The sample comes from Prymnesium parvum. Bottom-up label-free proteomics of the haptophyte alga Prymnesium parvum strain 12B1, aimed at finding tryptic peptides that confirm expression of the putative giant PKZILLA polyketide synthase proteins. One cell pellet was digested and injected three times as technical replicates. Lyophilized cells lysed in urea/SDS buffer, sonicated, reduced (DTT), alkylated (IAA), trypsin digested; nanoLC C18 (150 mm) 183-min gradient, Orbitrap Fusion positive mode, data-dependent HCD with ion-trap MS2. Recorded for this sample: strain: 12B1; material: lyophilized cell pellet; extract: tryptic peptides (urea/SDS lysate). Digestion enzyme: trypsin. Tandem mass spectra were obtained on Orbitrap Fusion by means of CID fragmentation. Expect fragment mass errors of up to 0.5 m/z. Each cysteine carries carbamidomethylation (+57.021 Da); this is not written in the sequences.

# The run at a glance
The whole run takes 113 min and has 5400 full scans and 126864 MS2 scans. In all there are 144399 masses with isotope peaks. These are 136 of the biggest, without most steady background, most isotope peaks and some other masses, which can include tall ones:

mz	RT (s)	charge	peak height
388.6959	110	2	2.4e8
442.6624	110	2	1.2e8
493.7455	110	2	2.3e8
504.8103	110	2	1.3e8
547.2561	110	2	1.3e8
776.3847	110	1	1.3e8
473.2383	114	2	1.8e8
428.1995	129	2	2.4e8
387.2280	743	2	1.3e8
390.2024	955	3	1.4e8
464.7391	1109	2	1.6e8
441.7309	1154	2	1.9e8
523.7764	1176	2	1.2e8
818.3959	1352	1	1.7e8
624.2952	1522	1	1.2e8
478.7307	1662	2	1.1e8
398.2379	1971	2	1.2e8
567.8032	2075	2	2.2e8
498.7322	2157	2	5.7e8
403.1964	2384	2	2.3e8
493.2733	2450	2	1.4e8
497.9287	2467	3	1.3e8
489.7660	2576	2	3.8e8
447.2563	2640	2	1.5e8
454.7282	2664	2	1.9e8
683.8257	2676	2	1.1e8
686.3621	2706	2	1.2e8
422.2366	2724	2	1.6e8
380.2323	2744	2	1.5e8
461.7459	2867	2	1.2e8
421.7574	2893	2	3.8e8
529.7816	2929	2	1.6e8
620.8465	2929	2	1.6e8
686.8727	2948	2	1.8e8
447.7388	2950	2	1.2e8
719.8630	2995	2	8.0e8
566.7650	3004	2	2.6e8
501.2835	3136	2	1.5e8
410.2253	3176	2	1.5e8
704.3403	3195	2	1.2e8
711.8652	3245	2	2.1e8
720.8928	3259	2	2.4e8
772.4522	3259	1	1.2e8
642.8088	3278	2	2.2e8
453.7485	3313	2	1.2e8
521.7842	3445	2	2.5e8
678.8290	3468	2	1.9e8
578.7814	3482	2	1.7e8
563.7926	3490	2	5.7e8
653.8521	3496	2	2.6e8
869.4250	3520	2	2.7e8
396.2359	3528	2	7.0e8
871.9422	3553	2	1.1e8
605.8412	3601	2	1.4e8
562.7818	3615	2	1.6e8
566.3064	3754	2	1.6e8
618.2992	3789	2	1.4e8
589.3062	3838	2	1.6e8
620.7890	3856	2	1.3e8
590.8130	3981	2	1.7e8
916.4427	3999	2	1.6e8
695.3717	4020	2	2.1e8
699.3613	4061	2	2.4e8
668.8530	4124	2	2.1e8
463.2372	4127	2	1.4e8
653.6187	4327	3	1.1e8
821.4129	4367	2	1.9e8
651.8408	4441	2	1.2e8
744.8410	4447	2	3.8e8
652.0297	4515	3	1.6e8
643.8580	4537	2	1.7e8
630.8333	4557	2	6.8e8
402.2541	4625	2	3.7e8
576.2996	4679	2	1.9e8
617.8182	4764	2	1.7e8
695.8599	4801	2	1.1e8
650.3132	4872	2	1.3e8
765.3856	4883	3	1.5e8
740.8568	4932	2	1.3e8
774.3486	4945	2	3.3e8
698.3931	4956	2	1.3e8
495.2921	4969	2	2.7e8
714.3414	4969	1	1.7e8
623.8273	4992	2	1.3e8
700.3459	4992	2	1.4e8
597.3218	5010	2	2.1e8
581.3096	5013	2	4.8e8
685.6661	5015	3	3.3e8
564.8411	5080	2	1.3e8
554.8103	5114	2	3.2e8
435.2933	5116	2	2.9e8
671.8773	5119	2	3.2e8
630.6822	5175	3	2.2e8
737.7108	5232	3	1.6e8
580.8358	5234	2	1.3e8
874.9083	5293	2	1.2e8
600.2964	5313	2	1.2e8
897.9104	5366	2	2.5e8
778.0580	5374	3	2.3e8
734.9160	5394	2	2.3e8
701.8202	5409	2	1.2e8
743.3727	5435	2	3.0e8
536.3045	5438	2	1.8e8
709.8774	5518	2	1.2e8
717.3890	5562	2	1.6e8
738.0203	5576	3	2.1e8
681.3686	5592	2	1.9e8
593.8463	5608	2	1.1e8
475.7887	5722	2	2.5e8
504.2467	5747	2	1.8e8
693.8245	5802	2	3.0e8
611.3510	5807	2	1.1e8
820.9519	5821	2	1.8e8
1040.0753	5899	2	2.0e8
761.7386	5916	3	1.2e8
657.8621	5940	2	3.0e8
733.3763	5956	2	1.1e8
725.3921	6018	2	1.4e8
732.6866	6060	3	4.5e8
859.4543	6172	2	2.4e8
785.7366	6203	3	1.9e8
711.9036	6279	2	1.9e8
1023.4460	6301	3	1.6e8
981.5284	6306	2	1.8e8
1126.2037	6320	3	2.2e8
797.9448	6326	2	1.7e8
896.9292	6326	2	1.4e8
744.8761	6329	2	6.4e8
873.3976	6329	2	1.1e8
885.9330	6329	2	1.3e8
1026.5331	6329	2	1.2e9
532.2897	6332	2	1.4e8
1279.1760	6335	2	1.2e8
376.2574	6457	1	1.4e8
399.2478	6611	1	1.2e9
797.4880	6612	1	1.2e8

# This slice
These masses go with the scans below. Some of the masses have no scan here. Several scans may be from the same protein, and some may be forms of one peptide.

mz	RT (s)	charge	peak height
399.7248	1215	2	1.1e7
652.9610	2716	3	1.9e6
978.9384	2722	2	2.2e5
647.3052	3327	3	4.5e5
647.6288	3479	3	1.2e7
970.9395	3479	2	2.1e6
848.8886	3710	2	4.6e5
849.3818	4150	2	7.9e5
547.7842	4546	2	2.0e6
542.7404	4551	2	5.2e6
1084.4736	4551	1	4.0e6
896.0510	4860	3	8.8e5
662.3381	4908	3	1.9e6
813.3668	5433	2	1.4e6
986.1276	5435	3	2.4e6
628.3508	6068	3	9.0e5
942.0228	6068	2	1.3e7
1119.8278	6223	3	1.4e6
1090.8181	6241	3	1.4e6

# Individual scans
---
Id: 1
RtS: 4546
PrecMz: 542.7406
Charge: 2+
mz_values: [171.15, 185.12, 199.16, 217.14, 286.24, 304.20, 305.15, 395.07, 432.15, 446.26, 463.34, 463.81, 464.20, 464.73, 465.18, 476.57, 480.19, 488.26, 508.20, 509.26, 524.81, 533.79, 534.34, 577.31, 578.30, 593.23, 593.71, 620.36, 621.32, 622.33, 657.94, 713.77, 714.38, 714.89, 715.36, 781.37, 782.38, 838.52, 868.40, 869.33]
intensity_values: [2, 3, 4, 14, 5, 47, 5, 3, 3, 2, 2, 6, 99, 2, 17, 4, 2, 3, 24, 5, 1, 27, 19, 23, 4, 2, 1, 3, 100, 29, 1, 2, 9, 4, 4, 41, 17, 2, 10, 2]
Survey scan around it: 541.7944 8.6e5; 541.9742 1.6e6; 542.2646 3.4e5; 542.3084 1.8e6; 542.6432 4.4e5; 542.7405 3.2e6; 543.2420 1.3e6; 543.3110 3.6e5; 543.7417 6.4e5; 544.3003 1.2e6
Sequences that fit: {"YCALICSPT": "99%"}
Matched peaks: 621.32 [b5]; 464.20 [y4]; 304.20 [y3]; 781.37 [b6]; 622.33 [b5 isotope]; 533.79 [precursor-H2O++]; 508.20 [b4]; 577.31 [y5]; 782.38 [b6 isotope]; 217.14 [y2]; 868.40 [b7]; 509.26 [b4 isotope]; 286.24 [y3-H2O]; 578.30 [y5 isotope]; 199.16 [y2-H2O]; 395.07 [b3]; 480.19 [a4]; 446.26 [y4-H2O]; 869.33 [b7 isotope]

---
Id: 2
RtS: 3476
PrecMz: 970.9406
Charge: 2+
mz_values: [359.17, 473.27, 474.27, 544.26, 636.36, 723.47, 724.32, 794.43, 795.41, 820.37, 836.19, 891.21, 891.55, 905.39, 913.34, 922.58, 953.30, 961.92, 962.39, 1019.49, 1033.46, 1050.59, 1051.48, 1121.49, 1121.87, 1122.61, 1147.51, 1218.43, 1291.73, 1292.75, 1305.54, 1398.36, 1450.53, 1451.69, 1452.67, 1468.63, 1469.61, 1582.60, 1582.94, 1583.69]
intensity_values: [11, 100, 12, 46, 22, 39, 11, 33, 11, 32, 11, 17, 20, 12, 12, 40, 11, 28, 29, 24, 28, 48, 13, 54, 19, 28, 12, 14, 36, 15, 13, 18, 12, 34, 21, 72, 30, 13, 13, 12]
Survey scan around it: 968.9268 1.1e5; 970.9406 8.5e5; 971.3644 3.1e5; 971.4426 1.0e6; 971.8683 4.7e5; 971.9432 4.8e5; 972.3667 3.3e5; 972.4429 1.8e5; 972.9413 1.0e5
Sequences that fit: {"DKDMCGLAQQASYPTGAK": "99%"}
Matched peaks: 473.27 [y5]; 1468.63 [b13]; 1121.49 [y11]; 1050.59 [y10]; 922.58 [y9]; 723.47 [y7]; 1291.73 [y13]; 1451.69 [y14]; 794.43 [y8]; 820.37 [b7]; 1469.61 [b13 isotope]; 1033.46 [y10-NH3]; 961.92 [precursor-H2O++]; 1019.49 [b9]; 636.36 [y6]; 1452.67 [y14 isotope]; 891.55 [b8]; 1292.75 [y13 isotope]; 1218.43 [b11]; 1582.94 [y15]; 1051.48 [y10 isotope]; 1305.54 [b12]; 905.39 [y9-NH3]; 1147.51 [b10]; 913.34 [y17++]; 474.27 [y5 isotope]; 359.17 [b3]; 795.41 [y8 isotope]; 724.32 [y7 isotope]

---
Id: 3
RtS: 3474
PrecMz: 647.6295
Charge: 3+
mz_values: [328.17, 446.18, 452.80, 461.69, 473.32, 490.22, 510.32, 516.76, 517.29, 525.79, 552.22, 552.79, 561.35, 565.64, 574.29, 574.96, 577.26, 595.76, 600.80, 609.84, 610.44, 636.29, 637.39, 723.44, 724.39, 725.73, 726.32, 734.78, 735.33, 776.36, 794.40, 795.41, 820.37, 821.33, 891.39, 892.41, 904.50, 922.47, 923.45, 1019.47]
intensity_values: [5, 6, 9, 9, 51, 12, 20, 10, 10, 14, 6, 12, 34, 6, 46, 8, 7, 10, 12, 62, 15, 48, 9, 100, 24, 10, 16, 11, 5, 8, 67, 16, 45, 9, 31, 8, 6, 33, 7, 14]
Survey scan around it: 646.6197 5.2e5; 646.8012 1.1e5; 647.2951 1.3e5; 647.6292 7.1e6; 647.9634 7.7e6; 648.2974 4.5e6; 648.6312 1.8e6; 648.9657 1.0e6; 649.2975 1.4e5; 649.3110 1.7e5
Same neutral mass as scan 2, at another charge and at about the same time. Recurring here: that scan's b7, b8, b9, y5, y6, y7, y8 and y9.
Sequences that fit: {"DKDMCGLAQQASYPTGAK": "90%"}
Matched peaks: 723.44 [y7]; 794.40 [y8]; 609.84 [b11++]; 473.32 [y5]; 636.29 [y6]; 574.29 [b10++]; 820.37 [b7]; 561.35 [y11++]; 922.47 [y9]; 891.39 [b8]; 724.39 [y7 isotope]; 510.32 [b9++]; 795.41 [y8 isotope]; 525.79 [y10++]; 1019.47 [b9]; 600.80 [b11-H2O++]; 490.22 [b4]; 734.78 [b13++]; 516.76 [y10-H2O++]; 461.69 [y9++]; 452.80 [y9-H2O++]; 821.33 [b7 isotope]; 637.39 [y6 isotope]; 776.36 [y8-H2O]; 892.41 [b8 isotope]; 923.45 [y9 isotope]; 552.22 [y11-H2O++]; 446.18 [b8++]

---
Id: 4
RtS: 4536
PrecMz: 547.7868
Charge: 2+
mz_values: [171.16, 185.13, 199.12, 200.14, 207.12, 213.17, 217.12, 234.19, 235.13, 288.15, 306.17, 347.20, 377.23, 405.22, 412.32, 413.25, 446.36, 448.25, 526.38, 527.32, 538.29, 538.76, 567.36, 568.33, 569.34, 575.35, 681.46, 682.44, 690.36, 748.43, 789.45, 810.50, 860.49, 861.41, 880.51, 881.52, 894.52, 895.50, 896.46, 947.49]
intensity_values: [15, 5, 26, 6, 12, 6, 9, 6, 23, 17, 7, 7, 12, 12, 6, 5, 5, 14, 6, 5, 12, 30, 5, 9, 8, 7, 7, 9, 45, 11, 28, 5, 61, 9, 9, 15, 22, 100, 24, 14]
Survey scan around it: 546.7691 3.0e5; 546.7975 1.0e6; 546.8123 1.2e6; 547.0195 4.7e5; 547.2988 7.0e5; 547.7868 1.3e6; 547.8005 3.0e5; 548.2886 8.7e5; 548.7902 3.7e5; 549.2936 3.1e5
Sequences that fit: {"FSAVDEVLSK": "99%"}
Matched peaks: 860.49 [y8]; 690.36 [y6]; 538.76 [precursor-H2O++]; 789.45 [y7]; 235.13 [b2]; 288.15 [b3-H2O]; 947.49 [y9]; 207.12 [a2]; 377.23 [a4]; 405.22 [b4]; 748.43 [b7]; 217.12 [b2-H2O or y2-NH3]; 347.20 [y3]; 306.17 [b3]; 575.35 [y5]; 234.19 [y2]; 446.36 [y4]

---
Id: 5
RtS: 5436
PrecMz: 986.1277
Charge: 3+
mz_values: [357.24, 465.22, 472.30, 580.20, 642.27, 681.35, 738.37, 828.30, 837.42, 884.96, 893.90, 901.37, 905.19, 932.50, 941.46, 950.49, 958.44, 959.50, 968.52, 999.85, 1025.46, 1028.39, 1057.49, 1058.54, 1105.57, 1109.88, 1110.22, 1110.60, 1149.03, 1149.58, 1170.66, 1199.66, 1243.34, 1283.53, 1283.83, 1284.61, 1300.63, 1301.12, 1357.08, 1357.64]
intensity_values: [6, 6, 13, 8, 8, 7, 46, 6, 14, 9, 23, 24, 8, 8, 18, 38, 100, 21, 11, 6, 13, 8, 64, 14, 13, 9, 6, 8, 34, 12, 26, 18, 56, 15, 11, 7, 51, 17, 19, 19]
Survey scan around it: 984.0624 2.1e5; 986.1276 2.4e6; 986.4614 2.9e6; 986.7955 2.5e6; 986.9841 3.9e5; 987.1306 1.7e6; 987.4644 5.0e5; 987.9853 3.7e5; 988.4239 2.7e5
Sequences that fit: {"SGVLDSTSCGTSLDHGVLIVGYGTDSSSGK": "99%"}
Matched peaks: 958.44 [y10]; 1057.49 [y11]; 1243.34 [y25++]; 1300.63 [y26++]; 738.37 [y8]; 950.49 [b19++]; 1149.03 [y23++]; 1170.66 [y12]; 901.37 [y9]; 893.90 [b18++]; 959.50 [y10 isotope]; 1357.08 [y27++]; 941.46 [y10-NH3 or b19-H2O++]; 1199.66 [y24++]; 837.42 [b17++ or y17-H2O++]; 1058.54 [y11 isotope]; 1025.46 [y21++]; 1105.57 [y22++]; 472.30 [b5]; 1283.83 [y13]; 1109.88 [b22++]; 884.96 [b18-H2O++]; 905.19 [y27+++]; 642.27 [b7-H2O or y13++]; 1028.39 [b21++]; 580.20 [y6]; 681.35 [y7]; 999.85 [b20++]; 357.24 [b4]; 465.22 [y5]

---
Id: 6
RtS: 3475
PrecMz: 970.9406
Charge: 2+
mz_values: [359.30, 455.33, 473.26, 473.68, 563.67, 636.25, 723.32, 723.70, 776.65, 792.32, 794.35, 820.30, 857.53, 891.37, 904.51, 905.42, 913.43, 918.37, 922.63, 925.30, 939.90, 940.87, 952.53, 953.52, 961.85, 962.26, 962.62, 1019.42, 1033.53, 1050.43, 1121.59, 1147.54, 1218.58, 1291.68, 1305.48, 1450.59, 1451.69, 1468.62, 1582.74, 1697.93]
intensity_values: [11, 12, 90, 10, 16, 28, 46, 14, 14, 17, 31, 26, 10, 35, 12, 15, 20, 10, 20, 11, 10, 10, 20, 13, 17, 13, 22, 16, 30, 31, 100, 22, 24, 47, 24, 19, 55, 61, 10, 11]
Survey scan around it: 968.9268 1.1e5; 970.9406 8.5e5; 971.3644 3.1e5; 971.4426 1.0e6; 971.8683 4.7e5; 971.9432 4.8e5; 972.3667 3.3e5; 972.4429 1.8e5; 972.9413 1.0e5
The same precursor as scan 2 and at about the same time. The peaks in common include scan 2's y8, y9, y10, y11, y13, y14, y15 and y17++.
Sequences that fit: {"DKDMCGLAQQASYPTGAK": "99%"}
Matched peaks: 1121.59 [y11]; 473.26 [y5]; 1468.62 [b13]; 1451.69 [y14]; 1291.68 [y13]; 723.32 [y7]; 891.37 [b8]; 1050.43 [y10]; 794.35 [y8]; 1033.53 [y10-NH3]; 636.25 [y6]; 820.30 [b7]; 1305.48 [b12]; 1218.58 [b11]; 1147.54 [b10]; 913.43 [y17++]; 922.63 [y9]; 1450.59 [b13-H2O]; 961.85 [precursor-H2O++]; 792.32 [a7]; 1019.42 [b9]; 905.42 [y9-NH3]; 455.33 [y5-H2O]; 904.51 [y9-H2O or y17-H2O++]; 359.30 [b3]; 1697.93 [y16]; 1582.74 [y15]

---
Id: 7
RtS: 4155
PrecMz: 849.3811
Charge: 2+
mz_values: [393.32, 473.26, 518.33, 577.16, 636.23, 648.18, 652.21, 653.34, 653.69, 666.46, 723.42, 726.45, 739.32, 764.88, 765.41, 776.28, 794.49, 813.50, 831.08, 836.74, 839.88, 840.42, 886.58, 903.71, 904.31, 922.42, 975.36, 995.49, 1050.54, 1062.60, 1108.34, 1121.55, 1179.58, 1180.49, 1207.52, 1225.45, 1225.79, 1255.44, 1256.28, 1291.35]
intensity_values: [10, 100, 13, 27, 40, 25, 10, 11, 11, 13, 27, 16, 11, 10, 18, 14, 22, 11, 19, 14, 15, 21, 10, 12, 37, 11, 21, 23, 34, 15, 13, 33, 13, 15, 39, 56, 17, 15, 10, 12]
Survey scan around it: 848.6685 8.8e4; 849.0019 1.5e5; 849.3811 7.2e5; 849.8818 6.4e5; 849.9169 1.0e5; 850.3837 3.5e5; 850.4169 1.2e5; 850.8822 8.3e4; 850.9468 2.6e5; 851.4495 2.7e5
Against scan 2, this peptide measures about 243.12 Da lighter. The peaks in common include that scan's y5, y6, y7, y8, y9, y10 and y11. Shifted by that mass: scan 2's b7 to 577.16 (b5 here), b8 to 648.18 (b6 here), b9 to 776.28 (b7 here), b10 to 904.31 (b8 here), b11 to 975.36 (b9 here).
Sequences that fit: {"DMCGLAQQASYPTGAK": "99%"}
Matched peaks: 473.26 [y5]; 1225.45 [b11]; 636.23 [y6]; 1207.52 [b11-H2O]; 904.31 [b8]; 1050.54 [y10]; 1121.55 [y11]; 723.42 [y7]; 577.16 [b5]; 648.18 [b6]; 794.49 [y8]; 840.42 [precursor-H2O++]; 975.36 [b9]; 726.45 [y14++]; 776.28 [b7]; 922.42 [y9]

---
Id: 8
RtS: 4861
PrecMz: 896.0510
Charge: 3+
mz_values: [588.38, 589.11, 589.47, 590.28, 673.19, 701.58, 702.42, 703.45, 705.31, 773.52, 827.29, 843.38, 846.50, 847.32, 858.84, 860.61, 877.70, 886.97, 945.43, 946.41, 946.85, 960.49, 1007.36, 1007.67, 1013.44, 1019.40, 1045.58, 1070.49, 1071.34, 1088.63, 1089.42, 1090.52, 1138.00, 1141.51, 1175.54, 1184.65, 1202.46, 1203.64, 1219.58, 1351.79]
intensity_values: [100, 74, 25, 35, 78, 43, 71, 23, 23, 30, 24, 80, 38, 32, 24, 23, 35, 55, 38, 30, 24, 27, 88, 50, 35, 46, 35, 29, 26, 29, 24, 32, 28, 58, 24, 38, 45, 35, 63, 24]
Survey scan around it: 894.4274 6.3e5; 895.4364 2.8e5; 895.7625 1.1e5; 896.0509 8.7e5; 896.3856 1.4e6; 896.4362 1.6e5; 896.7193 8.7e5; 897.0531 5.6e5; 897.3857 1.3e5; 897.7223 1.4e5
Sequences that fit: {"AADAQCGTNASCKPIQGLGICTYDD": "90%"}
Matched peaks: 843.38 [y7]; 673.19 [y5]; 1219.58 [b23++]; 1141.51 [y10]; 1007.67 [b20++]; 1013.44 [y9]; 773.52 [b15++]; 1138.00 [b22++]; 960.49 [b10]; 1351.79 [y12]

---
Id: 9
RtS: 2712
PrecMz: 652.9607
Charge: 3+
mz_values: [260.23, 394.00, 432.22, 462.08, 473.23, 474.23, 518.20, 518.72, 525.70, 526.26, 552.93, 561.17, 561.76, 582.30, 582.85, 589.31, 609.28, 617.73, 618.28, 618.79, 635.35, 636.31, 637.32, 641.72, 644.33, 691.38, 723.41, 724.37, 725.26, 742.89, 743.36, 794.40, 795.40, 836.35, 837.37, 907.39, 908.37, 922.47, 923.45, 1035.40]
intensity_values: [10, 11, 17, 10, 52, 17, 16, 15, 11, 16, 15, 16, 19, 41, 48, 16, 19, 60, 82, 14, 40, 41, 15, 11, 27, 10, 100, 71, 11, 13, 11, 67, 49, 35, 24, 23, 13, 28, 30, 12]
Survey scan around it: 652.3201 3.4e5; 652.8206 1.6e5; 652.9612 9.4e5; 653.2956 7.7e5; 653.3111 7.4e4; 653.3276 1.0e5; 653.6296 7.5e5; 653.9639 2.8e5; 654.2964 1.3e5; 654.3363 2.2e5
Relative to scan 3, this peptide measures about 15.99 Da heavier. Recurring here: that scan's y5, y6, y7, y8, y9, y9++, y10++ and y11++. Moved by the same mass, divided by the ion's charge: that scan's b7 to 836.35, b8 to 907.39, b9 to 1035.40, b9++ to 518.20, b10++ to 582.30.
Sequences that fit: {"DKDM(ox)CGLAQQASYPTGAK": "90%"}
Matched peaks: 723.41 [y7]; 794.40 [y8]; 617.73 [b11++ or y12++]; 473.23 [y5]; 636.31 [y6]; 582.30 [b10++]; 836.35 [b7]; 922.47 [y9]; 837.37 [b7 isotope]; 907.39 [b8]; 561.76 [y11++]; 474.23 [y5 isotope]; 518.20 [b9++]; 526.26 [y10++]; 637.32 [y6 isotope]; 908.37 [b8 isotope]; 742.89 [b13++]; 1035.40 [b9]; 462.08 [y9++]

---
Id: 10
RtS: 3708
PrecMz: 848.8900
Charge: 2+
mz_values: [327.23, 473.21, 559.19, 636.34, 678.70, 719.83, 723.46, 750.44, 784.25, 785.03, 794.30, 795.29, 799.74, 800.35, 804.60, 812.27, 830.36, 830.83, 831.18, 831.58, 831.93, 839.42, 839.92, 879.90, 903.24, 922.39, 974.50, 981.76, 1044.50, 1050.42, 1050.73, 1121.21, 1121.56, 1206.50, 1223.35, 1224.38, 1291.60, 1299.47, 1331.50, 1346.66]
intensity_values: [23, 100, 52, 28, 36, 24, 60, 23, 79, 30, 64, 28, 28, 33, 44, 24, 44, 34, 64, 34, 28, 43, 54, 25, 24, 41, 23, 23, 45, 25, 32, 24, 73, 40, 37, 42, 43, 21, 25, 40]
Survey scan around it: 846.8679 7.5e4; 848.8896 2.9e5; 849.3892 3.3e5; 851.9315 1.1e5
Sequences that fit: {"NMCGLAQQASYPTGAK": "99%"}
Matched peaks: 473.21 [y5]; 1121.56 [y11]; 794.30 [y8]; 723.46 [y7]; 839.92 [precursor-H2O++]; 559.19 [b5-NH3]; 1291.60 [y13]; 1224.38 [b11]; 922.39 [y9]; 1206.50 [b11-H2O]; 1050.73 [y10]; 636.34 [y6]; 795.29 [y8 isotope]; 903.24 [b8]; 974.50 [b9]

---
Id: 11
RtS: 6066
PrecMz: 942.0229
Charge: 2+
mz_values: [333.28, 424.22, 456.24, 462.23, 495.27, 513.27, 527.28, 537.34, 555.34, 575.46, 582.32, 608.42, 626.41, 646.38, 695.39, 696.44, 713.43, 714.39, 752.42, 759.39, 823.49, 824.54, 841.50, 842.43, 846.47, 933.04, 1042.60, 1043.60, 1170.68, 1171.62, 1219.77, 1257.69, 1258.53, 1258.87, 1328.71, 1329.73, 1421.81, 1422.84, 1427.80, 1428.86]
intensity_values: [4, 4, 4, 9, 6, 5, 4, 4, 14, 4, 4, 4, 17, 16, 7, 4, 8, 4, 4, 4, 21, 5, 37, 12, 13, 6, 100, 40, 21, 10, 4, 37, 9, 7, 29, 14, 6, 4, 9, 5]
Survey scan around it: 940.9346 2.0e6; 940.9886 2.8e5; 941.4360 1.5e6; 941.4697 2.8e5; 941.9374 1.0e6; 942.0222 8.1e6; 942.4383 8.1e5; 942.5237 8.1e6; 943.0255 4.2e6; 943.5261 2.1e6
Sequences that fit: {"ALLSAVASQPVSIAIEADK": "99%"}
Matched peaks: 1042.60 [y10]; 1043.60 [y10 isotope]; 1257.69 [y12]; 841.50 [b9]; 1328.71 [y13]; 1170.68 [y11]; 823.49 [b9-H2O]; 626.41 [b7]; 646.38 [y6]; 1329.73 [y13 isotope]; 555.34 [b6]; 846.47 [y8]; 842.43 [b9 isotope]; 1171.62 [y11 isotope]; 462.23 [y4]; 1427.80 [y14]; 1258.53 [y12 isotope]; 713.43 [b8]; 695.39 [b8-H2O]; 1421.81 [b15]; 933.04 [precursor-H2O++]; 1428.86 [y14 isotope]; 759.39 [y7]; 527.28 [a6]; 1422.84 [b15 isotope]; 537.34 [b6-H2O]; 608.42 [b7-H2O]; 1219.77 [b13-H2O]; 333.28 [y3]; 575.46 [y5]; 456.24 [b5]

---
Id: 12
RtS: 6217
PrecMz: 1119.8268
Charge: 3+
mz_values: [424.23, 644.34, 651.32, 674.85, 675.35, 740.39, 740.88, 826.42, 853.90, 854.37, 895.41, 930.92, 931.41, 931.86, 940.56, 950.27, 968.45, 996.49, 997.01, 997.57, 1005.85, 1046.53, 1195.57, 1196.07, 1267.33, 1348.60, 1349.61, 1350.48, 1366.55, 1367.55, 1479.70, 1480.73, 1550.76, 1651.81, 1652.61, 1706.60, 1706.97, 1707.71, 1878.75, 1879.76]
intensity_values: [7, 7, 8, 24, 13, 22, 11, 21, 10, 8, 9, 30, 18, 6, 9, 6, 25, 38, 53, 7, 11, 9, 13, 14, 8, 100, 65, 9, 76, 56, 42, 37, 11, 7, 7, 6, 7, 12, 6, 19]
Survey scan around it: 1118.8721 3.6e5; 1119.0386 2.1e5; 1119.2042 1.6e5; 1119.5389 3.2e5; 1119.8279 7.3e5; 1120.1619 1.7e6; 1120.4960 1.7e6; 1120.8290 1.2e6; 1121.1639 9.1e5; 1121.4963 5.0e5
Sequences that fit: {"CTGLFQTCPSDVPSGVTAMPQCALQDASSGSK": "90%"}
Matched peaks: 1348.60 [y13]; 1366.55 [b12]; 1349.61 [y13 isotope]; 1367.55 [b12 isotope]; 1479.70 [y14]; 996.49 [y20++]; 1480.73 [y14 isotope]; 930.92 [b18-H2O++]; 968.45 [b8]; 674.85 [y13++]; 740.39 [y14++]; 826.42 [y16++]; 1195.57 [y24++]; 1550.76 [y15]; 1005.85 [b19++]; 853.90 [b16++]; 895.41 [b17-H2O++ or y18-H2O++]; 651.32 [y7]; 1706.97 [b16]; 1651.81 [y16]; 1878.75 [b18]

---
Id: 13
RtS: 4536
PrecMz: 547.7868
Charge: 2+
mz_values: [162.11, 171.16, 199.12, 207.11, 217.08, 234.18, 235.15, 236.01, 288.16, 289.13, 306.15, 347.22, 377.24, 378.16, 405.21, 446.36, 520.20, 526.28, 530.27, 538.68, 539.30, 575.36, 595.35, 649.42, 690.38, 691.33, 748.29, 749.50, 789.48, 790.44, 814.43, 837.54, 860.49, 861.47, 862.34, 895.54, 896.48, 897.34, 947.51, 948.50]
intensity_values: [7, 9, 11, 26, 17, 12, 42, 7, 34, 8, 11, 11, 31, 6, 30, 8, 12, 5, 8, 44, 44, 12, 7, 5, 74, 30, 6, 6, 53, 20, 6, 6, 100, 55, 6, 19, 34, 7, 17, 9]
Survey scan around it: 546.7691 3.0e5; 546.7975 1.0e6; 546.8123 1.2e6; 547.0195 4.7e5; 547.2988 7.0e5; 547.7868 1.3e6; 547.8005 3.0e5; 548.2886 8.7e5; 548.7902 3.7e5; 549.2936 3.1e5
The same precursor as scan 4 and at about the same time. Recurring here: scan 4's y2, y3, y4, y5, y6, y7, y8 and y9.
Sequences that fit: {"FSAVDEVLSK": "99%"}
Matched peaks: 860.49 [y8]; 690.38 [y6]; 789.48 [y7]; 538.68 [precursor-H2O++]; 235.15 [b2]; 288.16 [b3-H2O or y5++]; 377.24 [a4]; 691.33 [y6 isotope]; 405.21 [b4]; 207.11 [a2]; 790.44 [y7 isotope]; 217.08 [b2-H2O]; 947.51 [y9]; 520.20 [b5]; 234.18 [y2]; 575.36 [y5]; 347.22 [y3]; 306.15 [b3]; 948.50 [b9]; 446.36 [y4]; 748.29 [b7]; 649.42 [b6]

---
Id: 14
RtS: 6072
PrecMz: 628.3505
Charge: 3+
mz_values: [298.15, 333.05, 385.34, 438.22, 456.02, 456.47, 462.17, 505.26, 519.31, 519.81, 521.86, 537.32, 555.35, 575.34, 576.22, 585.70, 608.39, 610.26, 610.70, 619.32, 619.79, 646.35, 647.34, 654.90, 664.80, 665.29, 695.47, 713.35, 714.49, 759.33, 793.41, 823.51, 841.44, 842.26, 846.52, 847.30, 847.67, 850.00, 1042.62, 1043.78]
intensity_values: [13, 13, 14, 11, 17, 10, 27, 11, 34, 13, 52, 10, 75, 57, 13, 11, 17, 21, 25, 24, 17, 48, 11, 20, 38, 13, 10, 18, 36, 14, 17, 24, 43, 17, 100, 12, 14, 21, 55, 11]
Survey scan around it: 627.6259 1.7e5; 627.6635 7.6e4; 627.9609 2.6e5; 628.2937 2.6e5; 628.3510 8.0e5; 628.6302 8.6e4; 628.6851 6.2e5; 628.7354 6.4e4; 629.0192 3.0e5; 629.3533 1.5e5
The same neutral mass as scan 11, in a different charge state and at about the same time. Recurring here: scan 11's b9, y3, y4, y5, y6, y7, y8 and y10.
Sequences that fit: {"ALLSAVASQPVSIAIEADK": "99%"}
Matched peaks: 846.52 [y8]; 555.35 [b6]; 575.34 [y5]; 1042.62 [y10]; 521.86 [y10++]; 646.35 [y6]; 841.44 [b9]; 664.80 [y13++]; 714.49 [y14++]; 519.31 [b11++]; 462.17 [y4]; 823.51 [b9-H2O]; 619.32 [b13++]; 850.00 [y17++]; 654.90 [b14++]; 713.35 [b8]; 608.39 [b7-H2O]; 842.26 [b9 isotope]; 793.41 [y16++]; 385.34 [b4]; 759.33 [y7]; 333.05 [y3]; 576.22 [y5 isotope]; 298.15 [b3]; 438.22 [b5-H2O]; 585.70 [y11++]; 647.34 [y6 isotope]; 1043.78 [y10 isotope]; 537.32 [b6-H2O]; 695.47 [b8-H2O]

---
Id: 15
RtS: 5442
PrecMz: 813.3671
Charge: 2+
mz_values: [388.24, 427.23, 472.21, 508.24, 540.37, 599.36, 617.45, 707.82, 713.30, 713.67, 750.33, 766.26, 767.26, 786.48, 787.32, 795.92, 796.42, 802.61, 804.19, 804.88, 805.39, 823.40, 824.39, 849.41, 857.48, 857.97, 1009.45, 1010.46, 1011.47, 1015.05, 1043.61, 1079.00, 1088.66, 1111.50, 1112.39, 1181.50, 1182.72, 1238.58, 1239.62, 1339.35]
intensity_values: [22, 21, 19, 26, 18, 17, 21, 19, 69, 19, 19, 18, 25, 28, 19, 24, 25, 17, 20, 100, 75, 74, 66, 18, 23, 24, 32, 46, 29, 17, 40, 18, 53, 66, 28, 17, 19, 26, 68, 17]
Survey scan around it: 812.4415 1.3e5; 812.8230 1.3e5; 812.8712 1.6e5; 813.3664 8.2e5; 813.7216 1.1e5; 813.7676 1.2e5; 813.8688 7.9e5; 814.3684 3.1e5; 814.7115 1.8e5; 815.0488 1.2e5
Sequences that fit: {"NSWGATWGEEGYIR": "99%"}
Matched peaks: 823.40 [y7]; 713.30 [y12++]; 1009.45 [y8]; 508.24 [y4]; 1238.58 [y11]; 388.24 [b3]; 427.23 [b4-H2O]; 804.19 [precursor-H2O++]; 766.26 [y6]; 1181.50 [y10]; 599.36 [b6-H2O]

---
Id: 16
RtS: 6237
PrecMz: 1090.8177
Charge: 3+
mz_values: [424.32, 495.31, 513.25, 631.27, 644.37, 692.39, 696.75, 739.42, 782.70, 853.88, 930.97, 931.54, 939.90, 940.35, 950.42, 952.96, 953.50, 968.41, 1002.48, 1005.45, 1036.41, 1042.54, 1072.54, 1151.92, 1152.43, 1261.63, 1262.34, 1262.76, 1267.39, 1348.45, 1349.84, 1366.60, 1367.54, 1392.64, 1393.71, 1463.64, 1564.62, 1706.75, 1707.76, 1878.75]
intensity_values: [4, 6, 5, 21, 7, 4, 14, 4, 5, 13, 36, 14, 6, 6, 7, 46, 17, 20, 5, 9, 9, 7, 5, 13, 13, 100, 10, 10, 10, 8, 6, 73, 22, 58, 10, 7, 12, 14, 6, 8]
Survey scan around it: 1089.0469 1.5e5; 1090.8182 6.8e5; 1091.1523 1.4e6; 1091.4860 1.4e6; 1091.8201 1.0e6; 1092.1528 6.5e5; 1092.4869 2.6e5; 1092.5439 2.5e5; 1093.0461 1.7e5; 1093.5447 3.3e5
Sequences that fit: {"CTGLFQTCPSDVPSGVTAMPQCALQDASGSK": "90%"}
Matched peaks: 1261.63 [y12]; 1366.60 [b12]; 1392.64 [y13]; 952.96 [y19++]; 930.97 [b18-H2O++]; 1367.54 [b12 isotope]; 631.27 [y12++]; 968.41 [b8]; 1706.75 [b16]; 696.75 [y13++]; 1151.92 [y23++]; 853.88 [b16++]; 1152.43 [b10]; 1564.62 [y15]; 1267.39 [b11]; 1393.71 [y13 isotope]; 1036.41 [y10]; 1005.45 [b19++]; 1348.45 [b12-H2O]; 1878.75 [b18]; 950.42 [b8-H2O]; 939.90 [b18++]; 1707.76 [b16 isotope]; 1002.48 [y20++]; 782.70 [y15++]; 692.39 [y7]

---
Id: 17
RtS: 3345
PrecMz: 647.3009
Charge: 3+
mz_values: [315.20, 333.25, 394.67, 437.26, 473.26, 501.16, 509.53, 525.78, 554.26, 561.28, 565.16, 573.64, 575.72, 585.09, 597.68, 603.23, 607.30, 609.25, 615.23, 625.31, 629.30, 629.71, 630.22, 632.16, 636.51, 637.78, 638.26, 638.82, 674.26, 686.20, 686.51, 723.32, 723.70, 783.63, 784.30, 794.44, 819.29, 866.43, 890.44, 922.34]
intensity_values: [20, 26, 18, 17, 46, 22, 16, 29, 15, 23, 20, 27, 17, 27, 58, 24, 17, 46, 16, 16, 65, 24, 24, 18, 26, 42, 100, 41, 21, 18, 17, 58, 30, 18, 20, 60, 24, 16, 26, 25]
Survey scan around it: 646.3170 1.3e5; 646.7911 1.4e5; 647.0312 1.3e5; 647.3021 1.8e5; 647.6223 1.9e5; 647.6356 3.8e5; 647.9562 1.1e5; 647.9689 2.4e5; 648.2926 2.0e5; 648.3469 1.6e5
Compared with scan 10, this peptide measures about 243.12 Da heavier. Shared peaks include that scan's y5, y6, y7, y8 and y9.
Sequences that fit: {"DKNMCGLAQQASYPTGAK": "90%"}
Matched peaks: 794.44 [y8]; 723.32 [y7]; 473.26 [y5]; 609.25 [b11++ or y17+++]; 525.78 [y10++]; 573.64 [b10++]; 890.44 [b8]; 636.51 [y6]; 922.34 [y9]; 819.29 [b7]; 561.28 [y11++]; 632.16 [b5-NH3]

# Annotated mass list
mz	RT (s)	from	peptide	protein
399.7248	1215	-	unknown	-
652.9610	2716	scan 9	DKDM(ox)CGLAQQASYPTGAK	Uncharacterized protein (A0AB34JW85)
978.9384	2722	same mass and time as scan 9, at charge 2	DKDM(ox)CGLAQQASYPTGAK	Uncharacterized protein (A0AB34JW85)
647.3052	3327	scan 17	DKNMCGLAQQASYPTGAK	a variant or close relative of Uncharacterized protein (A0AB34JW85)
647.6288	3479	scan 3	DKDMCGLAQQASYPTGAK	Uncharacterized protein (A0AB34JW85)
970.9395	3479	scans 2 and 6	DKDMCGLAQQASYPTGAK	Uncharacterized protein (A0AB34JW85)
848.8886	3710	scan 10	NMCGLAQQASYPTGAK	a variant or close relative of Uncharacterized protein (A0AB34JW85)
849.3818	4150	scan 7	DMCGLAQQASYPTGAK	Uncharacterized protein (A0AB34JW85)
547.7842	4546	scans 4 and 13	FSAVDEVLSK	Uncharacterized protein (A0AB34JW85)
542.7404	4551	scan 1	YCALICSPT	Uncharacterized protein (A0AB34JW85)
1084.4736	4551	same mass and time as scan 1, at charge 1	YCALICSPT	Uncharacterized protein (A0AB34JW85)
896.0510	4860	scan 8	AADAQCGTNASCKPIQGLGICTYDD	Uncharacterized protein (A0AB34JW85)
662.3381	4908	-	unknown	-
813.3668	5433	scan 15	NSWGATWGEEGYIR	Uncharacterized protein (A0AB34JW85)
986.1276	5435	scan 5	SGVLDSTSCGTSLDHGVLIVGYGTDSSSGK	Uncharacterized protein (A0AB34JW85)
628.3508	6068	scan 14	ALLSAVASQPVSIAIEADK	Uncharacterized protein (A0AB34JW85)
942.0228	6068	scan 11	ALLSAVASQPVSIAIEADK	Uncharacterized protein (A0AB34JW85)
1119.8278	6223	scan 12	CTGLFQTCPSDVPSGVTAMPQCALQDASSGSK	Uncharacterized protein (A0AB34JW85)
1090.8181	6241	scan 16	CTGLFQTCPSDVPSGVTAMPQCALQDASGSK	a variant or close relative of Uncharacterized protein (A0AB34JW85)

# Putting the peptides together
- Scans 1, 2, 3, 4, 5, 6, 7, 8, 9, 10, 11, 12, 13, 14, 15, 16 and 17: 12 peptides of Uncharacterized protein (AB1Y20_019565, A0AB34JW85) or of its close relatives.